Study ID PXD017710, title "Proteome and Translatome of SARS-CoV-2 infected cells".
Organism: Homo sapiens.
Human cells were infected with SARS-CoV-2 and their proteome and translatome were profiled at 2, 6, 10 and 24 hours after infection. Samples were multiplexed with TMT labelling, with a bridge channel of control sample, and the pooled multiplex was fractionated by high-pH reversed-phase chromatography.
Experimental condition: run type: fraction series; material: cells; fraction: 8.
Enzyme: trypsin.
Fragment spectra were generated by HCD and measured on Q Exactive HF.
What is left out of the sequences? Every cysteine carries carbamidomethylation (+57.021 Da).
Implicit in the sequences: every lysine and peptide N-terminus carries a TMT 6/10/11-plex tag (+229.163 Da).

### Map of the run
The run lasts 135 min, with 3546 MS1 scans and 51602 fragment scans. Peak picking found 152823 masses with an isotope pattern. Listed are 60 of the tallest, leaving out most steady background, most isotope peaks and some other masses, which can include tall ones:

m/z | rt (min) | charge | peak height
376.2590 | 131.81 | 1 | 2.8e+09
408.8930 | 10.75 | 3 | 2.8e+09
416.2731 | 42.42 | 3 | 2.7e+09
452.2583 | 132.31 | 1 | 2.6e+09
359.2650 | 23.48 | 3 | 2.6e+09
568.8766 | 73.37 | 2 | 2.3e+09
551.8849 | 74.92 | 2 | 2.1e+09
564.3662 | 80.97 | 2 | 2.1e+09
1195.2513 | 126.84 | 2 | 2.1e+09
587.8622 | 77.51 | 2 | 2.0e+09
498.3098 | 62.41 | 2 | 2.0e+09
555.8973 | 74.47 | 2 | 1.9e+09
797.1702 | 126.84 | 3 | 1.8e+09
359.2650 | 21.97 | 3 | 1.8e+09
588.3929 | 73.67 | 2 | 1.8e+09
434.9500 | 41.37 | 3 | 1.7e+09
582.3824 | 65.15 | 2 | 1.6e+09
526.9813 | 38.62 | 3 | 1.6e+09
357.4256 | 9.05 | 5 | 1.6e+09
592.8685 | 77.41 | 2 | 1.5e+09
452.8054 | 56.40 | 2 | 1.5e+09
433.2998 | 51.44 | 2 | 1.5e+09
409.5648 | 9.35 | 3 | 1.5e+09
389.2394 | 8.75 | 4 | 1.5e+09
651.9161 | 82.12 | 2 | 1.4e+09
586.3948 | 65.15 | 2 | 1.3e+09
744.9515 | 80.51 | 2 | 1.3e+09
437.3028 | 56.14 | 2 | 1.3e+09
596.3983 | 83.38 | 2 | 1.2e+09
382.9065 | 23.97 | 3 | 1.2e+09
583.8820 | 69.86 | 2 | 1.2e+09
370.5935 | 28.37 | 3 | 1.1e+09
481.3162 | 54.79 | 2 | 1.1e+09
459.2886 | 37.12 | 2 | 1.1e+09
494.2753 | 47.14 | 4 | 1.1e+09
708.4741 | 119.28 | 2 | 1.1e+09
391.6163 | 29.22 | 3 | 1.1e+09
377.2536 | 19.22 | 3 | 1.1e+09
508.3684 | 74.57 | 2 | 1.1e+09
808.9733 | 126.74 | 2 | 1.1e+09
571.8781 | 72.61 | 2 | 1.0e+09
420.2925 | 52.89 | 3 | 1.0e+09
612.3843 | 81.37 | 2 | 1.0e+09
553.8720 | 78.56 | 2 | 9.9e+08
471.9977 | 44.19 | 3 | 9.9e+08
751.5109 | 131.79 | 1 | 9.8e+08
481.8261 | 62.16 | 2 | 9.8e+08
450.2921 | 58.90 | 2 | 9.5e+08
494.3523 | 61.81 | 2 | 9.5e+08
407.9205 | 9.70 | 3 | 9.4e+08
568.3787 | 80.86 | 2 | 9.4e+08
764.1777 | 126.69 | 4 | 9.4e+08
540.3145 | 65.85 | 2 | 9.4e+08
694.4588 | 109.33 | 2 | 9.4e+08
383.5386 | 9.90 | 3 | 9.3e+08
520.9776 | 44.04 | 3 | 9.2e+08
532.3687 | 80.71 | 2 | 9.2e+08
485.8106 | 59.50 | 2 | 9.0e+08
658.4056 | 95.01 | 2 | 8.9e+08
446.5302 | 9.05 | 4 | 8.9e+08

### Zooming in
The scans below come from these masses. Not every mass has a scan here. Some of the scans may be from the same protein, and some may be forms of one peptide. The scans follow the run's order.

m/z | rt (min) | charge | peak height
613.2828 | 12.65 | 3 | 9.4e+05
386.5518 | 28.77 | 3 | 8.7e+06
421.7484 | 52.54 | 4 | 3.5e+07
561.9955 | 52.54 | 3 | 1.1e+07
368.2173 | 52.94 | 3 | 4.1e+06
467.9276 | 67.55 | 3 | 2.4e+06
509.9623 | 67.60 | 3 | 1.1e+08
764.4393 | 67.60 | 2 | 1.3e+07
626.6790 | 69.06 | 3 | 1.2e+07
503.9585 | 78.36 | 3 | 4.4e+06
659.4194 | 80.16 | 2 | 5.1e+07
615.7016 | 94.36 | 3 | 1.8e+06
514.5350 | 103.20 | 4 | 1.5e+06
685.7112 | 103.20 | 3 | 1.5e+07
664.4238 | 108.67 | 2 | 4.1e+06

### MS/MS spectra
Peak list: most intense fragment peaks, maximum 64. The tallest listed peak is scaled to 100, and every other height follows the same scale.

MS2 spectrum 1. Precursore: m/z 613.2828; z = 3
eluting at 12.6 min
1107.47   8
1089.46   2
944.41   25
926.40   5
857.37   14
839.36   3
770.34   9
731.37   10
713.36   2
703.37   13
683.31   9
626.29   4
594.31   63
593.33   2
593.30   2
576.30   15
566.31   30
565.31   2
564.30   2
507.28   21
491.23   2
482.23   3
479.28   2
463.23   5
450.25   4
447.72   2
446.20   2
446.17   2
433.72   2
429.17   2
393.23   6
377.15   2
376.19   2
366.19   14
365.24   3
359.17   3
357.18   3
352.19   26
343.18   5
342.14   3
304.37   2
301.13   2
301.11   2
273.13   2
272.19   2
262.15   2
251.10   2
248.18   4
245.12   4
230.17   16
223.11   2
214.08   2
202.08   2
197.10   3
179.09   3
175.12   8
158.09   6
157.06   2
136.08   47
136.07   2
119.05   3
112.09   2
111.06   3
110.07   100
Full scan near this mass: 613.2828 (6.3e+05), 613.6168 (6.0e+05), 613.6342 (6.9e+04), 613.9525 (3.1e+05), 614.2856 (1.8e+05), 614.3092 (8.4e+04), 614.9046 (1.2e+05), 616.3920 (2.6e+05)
Candidate: YGGSHYSSSGYSNSR
ID confidence: 0.99
Protein: Serine/arginine-rich splicing factor 8 (SRSF8, Q9BRL6)
Explained peaks:
175.12,y1
262.15,y2
376.19,y3
463.23,y4
626.29,y5
683.31,y6
770.34,y7
857.37,y8
944.41,y9
1107.47,y10
393.23,b1
450.25,b2
507.28,b3
594.31,b4
731.37,b5
366.19,b5(2+)
447.72,b6(2+)
491.23,b7(2+)
158.09,y1-NH3
245.12,y2-NH3
359.17,y3-NH3
446.20,y4-NH3
839.36,y8-H2O
926.40,y9-H2O
1089.46,y10-H2O
576.30,b4-H2O
713.36,b5-H2O
357.18,b5-H2O(2+)
482.23,b7-H2O(2+)
365.24,a1
479.28,a3
566.31,a4
703.37,a5
202.08,SN internal
223.11,YS-CO internal
251.10,YS internal
273.13,HY-CO internal
301.13,HY internal
110.07,immonium H
112.09,immonium R-NH3
136.08,immonium Y
230.17,whole tag

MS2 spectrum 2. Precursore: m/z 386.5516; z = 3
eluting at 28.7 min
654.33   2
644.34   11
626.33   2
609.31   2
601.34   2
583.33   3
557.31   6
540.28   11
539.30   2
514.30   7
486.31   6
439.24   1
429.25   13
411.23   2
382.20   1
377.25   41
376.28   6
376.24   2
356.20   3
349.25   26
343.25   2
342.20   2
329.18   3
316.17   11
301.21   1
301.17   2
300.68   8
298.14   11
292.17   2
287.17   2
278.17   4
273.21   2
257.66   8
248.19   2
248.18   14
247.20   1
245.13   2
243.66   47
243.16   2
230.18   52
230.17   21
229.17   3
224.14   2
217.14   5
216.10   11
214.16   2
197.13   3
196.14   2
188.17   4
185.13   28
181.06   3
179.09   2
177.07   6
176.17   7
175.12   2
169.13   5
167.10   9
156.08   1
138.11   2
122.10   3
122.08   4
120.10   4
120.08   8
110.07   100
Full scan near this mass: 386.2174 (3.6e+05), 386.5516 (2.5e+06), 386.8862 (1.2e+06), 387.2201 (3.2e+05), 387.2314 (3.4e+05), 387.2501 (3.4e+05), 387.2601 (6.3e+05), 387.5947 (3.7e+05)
Candidate: FHSPRER
ID confidence: 0.70
Other possibilities: another sequence or form (prob. 0.30)
Protein: Ankyrin repeat domain-containing protein SOWAHB (SOWAHB, A6NEL2), if the peptide is right
Explained peaks:
175.12,y1
557.31,y4
644.34,y5
377.25,b1
514.30,b2
257.66,b2(2+)
601.34,b3
301.17,b3(2+)
539.30,y4-H2O
540.28,y4-NH3
626.33,y5-H2O
382.20,y6-H2O(2+)
583.33,b3-H2O
292.17,b3-H2O(2+)
349.25,a1
486.31,a2
110.07,immonium H
120.08,immonium F
230.17,whole tag

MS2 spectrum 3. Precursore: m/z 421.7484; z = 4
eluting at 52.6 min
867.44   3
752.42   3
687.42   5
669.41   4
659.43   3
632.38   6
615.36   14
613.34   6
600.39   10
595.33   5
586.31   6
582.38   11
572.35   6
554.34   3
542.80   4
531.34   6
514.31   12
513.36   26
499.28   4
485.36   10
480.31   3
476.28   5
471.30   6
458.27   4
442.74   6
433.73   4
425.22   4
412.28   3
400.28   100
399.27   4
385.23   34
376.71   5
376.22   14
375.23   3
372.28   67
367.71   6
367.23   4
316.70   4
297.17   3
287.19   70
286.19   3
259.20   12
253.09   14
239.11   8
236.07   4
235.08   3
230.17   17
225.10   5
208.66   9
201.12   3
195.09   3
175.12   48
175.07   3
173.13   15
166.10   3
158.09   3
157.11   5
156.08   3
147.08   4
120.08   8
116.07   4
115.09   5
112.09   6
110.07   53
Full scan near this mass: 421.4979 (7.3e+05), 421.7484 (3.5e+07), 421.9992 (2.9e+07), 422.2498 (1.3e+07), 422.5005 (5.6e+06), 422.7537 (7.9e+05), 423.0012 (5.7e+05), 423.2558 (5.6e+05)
Candidate: GLLSSLDHTSIRR
ID confidence: 0.99
Protein: Cytochrome c1, heme protein, mitochondrial (CYC1, P08574)
Explained peaks:
175.12,y1
531.34,y4
632.38,y5
316.70,y5(2+)
385.23,y6(2+)
442.74,y7(2+)
499.28,y8(2+)
542.80,y9(2+)
586.31,y10(2+)
287.19,b1
400.28,b2
513.36,b3
600.39,b4
687.42,b5
157.11,y1-H2O
158.09,y1-NH3
514.31,y4-NH3
615.36,y5-NH3
752.42,y6-NH3
376.22,y6-H2O(2+)
376.71,y6-NH3(2+)
867.44,y7-NH3
433.73,y7-H2O(2+)
582.38,b4-H2O
669.41,b5-H2O
259.20,a1
372.28,a2
485.36,a3
659.43,a5
147.08,SS-CO internal
173.13,LS-CO internal
175.07,SS internal
201.12,LS internal
225.10,DH-CO internal
239.11,HT internal
253.09,DH internal
458.27,TSIR internal
110.07,immonium H
112.09,immonium R-NH3
230.17,whole tag

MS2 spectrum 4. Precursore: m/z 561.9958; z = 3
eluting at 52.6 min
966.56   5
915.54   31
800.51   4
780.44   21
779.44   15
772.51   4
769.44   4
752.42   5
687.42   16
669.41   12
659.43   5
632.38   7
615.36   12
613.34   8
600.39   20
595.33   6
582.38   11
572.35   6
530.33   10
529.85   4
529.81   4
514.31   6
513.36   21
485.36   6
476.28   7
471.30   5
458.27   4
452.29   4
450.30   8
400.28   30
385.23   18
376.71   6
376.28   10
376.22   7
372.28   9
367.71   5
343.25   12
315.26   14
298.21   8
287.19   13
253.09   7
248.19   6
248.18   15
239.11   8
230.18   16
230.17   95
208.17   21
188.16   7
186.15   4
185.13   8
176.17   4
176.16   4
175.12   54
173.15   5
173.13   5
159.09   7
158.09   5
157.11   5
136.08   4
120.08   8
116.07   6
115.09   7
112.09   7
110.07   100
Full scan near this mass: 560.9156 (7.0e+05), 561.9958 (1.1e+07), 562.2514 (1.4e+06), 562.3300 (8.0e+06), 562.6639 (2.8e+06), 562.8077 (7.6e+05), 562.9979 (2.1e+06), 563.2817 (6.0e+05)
The same neutral mass as scan 3, in a different charge state and at about the same time. Recurring here: that scan's b1, b2, b3, b4, b5, y1, y5 and y6(2+).
Candidate: GLLSSLDHTSIRR
ID confidence: 0.99
Protein: Cytochrome c1, heme protein, mitochondrial (CYC1, P08574)
Explained peaks:
175.12,y1
632.38,y5
769.44,y6
385.23,y6(2+)
287.19,b1
400.28,b2
513.36,b3
600.39,b4
687.42,b5
800.51,b6
915.54,b7
157.11,y1-H2O
158.09,y1-NH3
514.31,y4-NH3
615.36,y5-NH3
752.42,y6-NH3
376.22,y6-H2O(2+)
376.71,y6-NH3(2+)
582.38,b4-H2O
669.41,b5-H2O
372.28,a2
485.36,a3
659.43,a5
772.51,a6
239.11,HT internal
253.09,DH internal
458.27,TSIR internal
110.07,immonium H
112.09,immonium R-NH3
230.17,whole tag

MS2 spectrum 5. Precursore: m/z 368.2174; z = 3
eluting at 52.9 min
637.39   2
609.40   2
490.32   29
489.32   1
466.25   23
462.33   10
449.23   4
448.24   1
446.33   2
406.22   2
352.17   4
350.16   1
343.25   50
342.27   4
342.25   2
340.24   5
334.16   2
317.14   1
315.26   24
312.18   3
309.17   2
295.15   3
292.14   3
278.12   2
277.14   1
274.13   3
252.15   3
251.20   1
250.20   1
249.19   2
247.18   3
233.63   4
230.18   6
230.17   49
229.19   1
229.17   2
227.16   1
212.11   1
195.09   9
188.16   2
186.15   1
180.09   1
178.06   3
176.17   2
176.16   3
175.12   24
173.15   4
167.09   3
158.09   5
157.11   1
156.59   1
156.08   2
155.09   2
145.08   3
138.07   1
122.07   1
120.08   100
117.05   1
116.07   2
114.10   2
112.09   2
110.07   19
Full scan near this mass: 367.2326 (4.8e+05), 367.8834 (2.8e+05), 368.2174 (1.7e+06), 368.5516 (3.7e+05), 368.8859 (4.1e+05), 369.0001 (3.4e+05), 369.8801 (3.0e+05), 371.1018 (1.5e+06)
Candidate: IFFPGHR
ID confidence: 0.95
Protein: Plexin-B1 (PLXNB1, O43157)
Explained peaks:
175.12,y1
312.18,y2
156.59,y2(2+)
466.25,y4
233.63,y4(2+)
343.25,b1
490.32,b2
637.39,b3
157.11,y1-H2O
158.09,y1-NH3
295.15,y2-NH3
352.17,y3-NH3
448.24,y4-H2O
449.23,y4-NH3
315.26,a1
462.33,a2
609.40,a3
167.09,GH-CO internal
195.09,GH internal
292.14,PGH internal
110.07,immonium H
112.09,immonium R-NH3
120.08,immonium F
230.17,whole tag

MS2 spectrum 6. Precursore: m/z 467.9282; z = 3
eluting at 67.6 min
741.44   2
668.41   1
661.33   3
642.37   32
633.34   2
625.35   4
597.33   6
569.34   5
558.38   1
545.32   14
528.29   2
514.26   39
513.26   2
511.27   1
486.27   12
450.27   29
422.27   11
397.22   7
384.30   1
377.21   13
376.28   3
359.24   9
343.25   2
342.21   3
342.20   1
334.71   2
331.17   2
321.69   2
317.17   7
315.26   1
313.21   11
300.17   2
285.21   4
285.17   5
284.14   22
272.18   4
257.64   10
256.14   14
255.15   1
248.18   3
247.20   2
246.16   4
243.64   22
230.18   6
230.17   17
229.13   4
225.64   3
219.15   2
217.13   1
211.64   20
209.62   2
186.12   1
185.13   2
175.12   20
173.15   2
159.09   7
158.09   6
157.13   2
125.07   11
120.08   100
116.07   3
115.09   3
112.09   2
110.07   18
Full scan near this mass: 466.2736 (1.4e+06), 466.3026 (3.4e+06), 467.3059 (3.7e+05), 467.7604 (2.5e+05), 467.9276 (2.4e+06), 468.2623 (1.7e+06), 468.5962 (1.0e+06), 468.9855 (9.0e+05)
Candidate: M[Oxidation]HFVPWLAR
ID confidence: 0.99
Protein: Large ribosomal subunit protein mL37 (MRPL37, Q9BZE1)
Explained peaks:
175.12,y1
246.16,y2
359.24,y3
545.32,y4
642.37,y5
321.69,y5(2+)
741.44,y6
377.21,b1
514.26,b2
257.64,b2(2+)
661.33,b3
331.17,b3(2+)
158.09,y1-NH3
229.13,y2-NH3
342.21,y3-NH3
528.29,y4-NH3
625.35,y5-NH3
450.27,b2-CH4SO
597.33,b3-CH4SO
513.26,b6-H2O(2+)
486.27,a2
633.34,a3
157.13,LA-CO internal
185.13,LA internal
256.14,PW-CO internal
272.18,WL-CO internal
284.14,PW internal
300.17,WL internal
397.22,PWL internal
110.07,immonium H
112.09,immonium R-NH3
120.08,immonium F
159.09,immonium W
230.17,whole tag

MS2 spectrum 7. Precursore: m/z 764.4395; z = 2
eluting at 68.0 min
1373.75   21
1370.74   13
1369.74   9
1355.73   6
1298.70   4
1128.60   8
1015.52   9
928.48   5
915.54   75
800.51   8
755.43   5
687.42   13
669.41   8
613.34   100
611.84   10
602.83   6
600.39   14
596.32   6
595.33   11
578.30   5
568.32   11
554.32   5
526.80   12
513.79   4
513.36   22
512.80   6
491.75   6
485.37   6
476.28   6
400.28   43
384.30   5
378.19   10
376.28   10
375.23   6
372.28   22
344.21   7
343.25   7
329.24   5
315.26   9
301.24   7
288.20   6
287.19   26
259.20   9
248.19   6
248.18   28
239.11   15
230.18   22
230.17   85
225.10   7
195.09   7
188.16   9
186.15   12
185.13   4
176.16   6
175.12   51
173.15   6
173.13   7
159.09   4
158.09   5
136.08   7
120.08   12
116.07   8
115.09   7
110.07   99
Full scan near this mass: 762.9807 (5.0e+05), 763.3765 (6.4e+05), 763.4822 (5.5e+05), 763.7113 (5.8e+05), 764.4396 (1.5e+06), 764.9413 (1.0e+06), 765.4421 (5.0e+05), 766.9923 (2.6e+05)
Against scan 3, the neutral mass is about 156.10 Da lighter. Shared peaks include that scan's b1, b2, b3, b4, b5 and y1. Moved by the same mass: that scan's y4 to 375.23 (y3 here), y5 to 476.28 (y4 here).
Candidate: GLLSSLDHTSIR
ID confidence: 0.99
Protein: Cytochrome c1, heme protein, mitochondrial (CYC1, P08574)
Explained peaks:
175.12,y1
288.20,y2
375.23,y3
476.28,y4
613.34,y5
928.48,y8
1015.52,y9
1128.60,y10
287.19,b1
400.28,b2
513.36,b3
600.39,b4
687.42,b5
800.51,b6
915.54,b7
526.80,b8(2+)
158.09,y1-NH3
595.33,y5-H2O
596.32,y5-NH3
669.41,b5-H2O
568.32,b9-H2O(2+)
611.84,b10-H2O(2+)
259.20,a1
372.28,a2
485.37,a3
755.43,precursor-H2O(2+)
239.11,HT internal
110.07,immonium H
230.17,whole tag

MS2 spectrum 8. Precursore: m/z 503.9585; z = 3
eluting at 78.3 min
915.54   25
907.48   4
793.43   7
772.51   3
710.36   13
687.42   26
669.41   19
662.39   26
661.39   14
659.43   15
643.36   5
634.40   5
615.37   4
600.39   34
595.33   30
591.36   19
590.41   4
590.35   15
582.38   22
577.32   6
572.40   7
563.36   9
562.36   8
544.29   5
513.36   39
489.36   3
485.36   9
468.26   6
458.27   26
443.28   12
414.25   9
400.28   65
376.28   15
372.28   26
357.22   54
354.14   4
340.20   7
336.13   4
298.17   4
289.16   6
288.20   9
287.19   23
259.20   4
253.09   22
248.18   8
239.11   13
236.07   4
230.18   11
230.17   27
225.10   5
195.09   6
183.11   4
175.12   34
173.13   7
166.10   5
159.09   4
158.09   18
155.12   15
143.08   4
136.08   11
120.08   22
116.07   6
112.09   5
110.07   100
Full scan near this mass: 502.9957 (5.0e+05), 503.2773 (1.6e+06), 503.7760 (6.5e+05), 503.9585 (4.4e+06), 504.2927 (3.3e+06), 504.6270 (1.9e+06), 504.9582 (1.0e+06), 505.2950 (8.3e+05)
Against scan 7, this peptide measures about 18.01 Da lighter. The peaks in common include scan 7's b1, b2, b3, b4, b5, b7, y1 and y2. Moved by the same mass: that scan's y3 to 357.22, y4 to 458.27, y5 to 595.33.
Candidate: GLLSSLDHTS[Dehydrated]IR
ID confidence: 0.90
Protein: Cytochrome c1, heme protein, mitochondrial (CYC1, P08574)
Explained peaks:
175.12,y1
288.20,y2
357.22,y3
458.27,y4
595.33,y5
298.17,y5(2+)
710.36,y6
287.19,b1
400.28,b2
513.36,b3
600.39,b4
687.42,b5
915.54,b7
577.32,b9(2+)
158.09,y1-NH3
340.20,y3-NH3
289.16,y5-H2O(2+)
582.38,b4-H2O
669.41,b5-H2O
259.20,a1
372.28,a2
485.36,a3
572.40,a4
659.43,a5
155.12,S[Dehydrated]I-CO internal
183.11,S[Dehydrated]I internal
225.10,DH-CO internal
239.11,HT internal
253.09,DH internal
336.13,DHT-H2O internal
354.14,DHT internal
110.07,immonium H
112.09,immonium R-NH3
230.17,whole tag

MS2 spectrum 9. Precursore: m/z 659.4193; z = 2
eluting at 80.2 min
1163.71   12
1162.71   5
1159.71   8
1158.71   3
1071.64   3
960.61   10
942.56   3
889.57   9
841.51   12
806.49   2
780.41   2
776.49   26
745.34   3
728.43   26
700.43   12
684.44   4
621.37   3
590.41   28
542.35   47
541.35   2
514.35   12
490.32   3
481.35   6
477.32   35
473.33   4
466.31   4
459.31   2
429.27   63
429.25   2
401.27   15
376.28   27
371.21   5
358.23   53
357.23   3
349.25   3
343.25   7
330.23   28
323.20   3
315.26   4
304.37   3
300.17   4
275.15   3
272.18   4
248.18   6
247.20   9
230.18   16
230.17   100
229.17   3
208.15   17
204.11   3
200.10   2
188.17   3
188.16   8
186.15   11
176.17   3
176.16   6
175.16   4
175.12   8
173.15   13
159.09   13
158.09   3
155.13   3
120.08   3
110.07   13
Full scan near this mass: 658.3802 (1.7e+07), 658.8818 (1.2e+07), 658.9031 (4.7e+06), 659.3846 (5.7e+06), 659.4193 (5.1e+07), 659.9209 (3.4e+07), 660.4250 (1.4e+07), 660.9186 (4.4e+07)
Candidate: QALWLTK
ID confidence: 0.99
Protein: Large ribosomal subunit protein mL37 (MRPL37, Q9BZE1)
Explained peaks:
376.28,y1
477.32,y2
590.41,y3
776.49,y4
889.57,y5
960.61,y6
358.23,b1
429.27,b2
542.35,b3
728.43,b4
841.51,b5
942.56,b6
459.31,y2-H2O
330.23,a1
401.27,a2
514.35,a3
700.43,a4
272.18,LW-CO internal
300.17,LW internal
371.21,ALW internal
159.09,immonium W
230.17,whole tag

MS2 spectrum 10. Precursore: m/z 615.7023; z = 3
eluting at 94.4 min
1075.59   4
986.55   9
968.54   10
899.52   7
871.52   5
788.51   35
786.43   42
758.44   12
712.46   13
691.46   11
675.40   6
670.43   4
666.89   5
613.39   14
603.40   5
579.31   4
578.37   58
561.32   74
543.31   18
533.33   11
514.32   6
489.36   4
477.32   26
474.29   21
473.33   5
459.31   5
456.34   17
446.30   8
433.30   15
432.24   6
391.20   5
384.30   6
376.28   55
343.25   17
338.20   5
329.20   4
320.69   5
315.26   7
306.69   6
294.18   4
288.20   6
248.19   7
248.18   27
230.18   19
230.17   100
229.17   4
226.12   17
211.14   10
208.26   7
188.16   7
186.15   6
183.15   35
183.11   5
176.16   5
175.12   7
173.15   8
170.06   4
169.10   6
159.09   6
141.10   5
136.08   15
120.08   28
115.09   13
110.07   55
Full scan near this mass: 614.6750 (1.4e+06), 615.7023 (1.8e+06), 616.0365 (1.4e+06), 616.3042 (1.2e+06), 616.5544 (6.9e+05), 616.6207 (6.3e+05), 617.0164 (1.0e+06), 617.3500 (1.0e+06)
Candidate: unidentified

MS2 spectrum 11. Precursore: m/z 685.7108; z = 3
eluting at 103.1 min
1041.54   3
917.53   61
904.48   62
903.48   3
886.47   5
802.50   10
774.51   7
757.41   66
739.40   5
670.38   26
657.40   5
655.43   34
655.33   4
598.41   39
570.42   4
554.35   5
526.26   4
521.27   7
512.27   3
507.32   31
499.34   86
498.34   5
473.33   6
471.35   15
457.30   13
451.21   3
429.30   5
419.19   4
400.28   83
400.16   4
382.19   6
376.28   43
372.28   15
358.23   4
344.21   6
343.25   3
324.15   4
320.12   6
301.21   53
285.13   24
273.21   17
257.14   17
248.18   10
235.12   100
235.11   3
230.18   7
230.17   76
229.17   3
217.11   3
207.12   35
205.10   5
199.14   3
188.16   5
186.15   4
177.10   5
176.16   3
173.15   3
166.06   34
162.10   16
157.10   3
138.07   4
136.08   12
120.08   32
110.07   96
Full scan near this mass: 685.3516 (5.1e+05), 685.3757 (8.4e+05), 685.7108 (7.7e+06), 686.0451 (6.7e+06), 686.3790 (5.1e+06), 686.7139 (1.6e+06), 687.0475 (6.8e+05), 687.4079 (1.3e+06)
Candidate: AVVVGFDPHFSYMK
ID confidence: 0.99
Protein: Glycerol-3-phosphate phosphatase (PGP, A6NDG6)
Explained peaks:
376.28,y1
507.32,y2
670.38,y3
757.41,y4
904.48,y5
1041.54,y6
521.27,y6(2+)
301.21,b1
400.28,b2
499.34,b3
598.41,b4
655.43,b5
802.50,b6
917.53,b7
739.40,y4-H2O
886.47,y5-H2O
512.27,y6-H2O(2+)
273.21,a1
372.28,a2
471.35,a3
570.42,a4
774.51,a6
157.10,VG internal
177.10,GF-CO internal
199.14,VV internal
205.10,GF internal
207.12,PH-CO internal
235.11,FS internal
235.12,PH internal
257.14,HF-CO internal
285.13,HF internal
320.12,GFD internal
382.19,PHF internal
419.19,VGFD internal
110.07,immonium H
120.08,immonium F
136.08,immonium Y
230.17,whole tag

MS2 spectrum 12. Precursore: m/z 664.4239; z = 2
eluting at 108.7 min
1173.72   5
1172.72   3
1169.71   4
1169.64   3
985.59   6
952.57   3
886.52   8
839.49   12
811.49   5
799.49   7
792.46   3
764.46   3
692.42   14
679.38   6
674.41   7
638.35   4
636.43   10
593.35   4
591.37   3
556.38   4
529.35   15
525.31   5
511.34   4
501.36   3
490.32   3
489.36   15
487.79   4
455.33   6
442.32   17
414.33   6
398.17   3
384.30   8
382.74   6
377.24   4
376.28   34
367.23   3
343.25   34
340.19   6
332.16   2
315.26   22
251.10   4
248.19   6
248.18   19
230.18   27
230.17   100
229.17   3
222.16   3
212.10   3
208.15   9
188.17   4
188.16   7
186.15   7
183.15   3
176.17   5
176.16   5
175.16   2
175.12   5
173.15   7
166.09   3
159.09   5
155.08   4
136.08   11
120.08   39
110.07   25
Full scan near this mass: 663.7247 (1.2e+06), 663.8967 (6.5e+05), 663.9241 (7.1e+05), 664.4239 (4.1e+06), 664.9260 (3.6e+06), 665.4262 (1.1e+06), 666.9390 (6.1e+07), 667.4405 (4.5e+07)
Candidate: LVSYFIK
ID confidence: 0.99
Protein: Uridine phosphorylase 1 (UPP1, Q16831)
Explained peaks:
376.28,y1
489.36,y2
636.43,y3
799.49,y4
886.52,y5
985.59,y6
343.25,b1
442.32,b2
529.35,b3
692.42,b4
839.49,b5
952.57,b6
511.34,b3-H2O
674.41,b4-H2O
315.26,a1
414.33,a2
501.36,a3
811.49,a5
251.10,SY internal
398.17,SYF internal
120.08,immonium F
136.08,immonium Y
230.17,whole tag

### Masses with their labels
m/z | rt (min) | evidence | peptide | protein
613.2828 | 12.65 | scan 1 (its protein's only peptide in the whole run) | YGGSHYSSSGYSNSR | SRSF8 (rests on one peptide)
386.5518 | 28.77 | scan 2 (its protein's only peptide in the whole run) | FHSPRER (uncertain) | SOWAHB, if the peptide is right (rests on one peptide)
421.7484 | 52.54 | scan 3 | GLLSSLDHTSIRR | CYC1
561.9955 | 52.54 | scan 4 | GLLSSLDHTSIRR | CYC1
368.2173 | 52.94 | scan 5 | IFFPGHR | PLXNB1
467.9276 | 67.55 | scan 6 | M[Oxidation]HFVPWLAR | MRPL37
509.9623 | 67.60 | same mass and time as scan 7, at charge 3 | GLLSSLDHTSIR | CYC1
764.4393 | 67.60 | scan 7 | GLLSSLDHTSIR | CYC1
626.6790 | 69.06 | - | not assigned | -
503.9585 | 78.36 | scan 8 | GLLSSLDHTS[Dehydrated]IR | CYC1
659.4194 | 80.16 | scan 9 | QALWLTK | MRPL37
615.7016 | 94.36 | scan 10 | not assigned | -
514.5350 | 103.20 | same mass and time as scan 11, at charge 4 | AVVVGFDPHFSYMK | PGP
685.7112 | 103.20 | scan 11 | AVVVGFDPHFSYMK | PGP
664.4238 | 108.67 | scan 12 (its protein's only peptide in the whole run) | LVSYFIK | UPP1 (rests on one peptide)

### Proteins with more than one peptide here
- Scans 3, 4, 7 and 8: 2 peptides of Cytochrome c1, heme protein, mitochondrial (CYC1, P08574). These scans cover residues 100-112 of its 325 residues.
- Scans 6 and 9: 2 peptides of Large ribosomal subunit protein mL37 (MRPL37, Q9BZE1). These scans cover residues 64-72 and 119-125 of its 423 residues.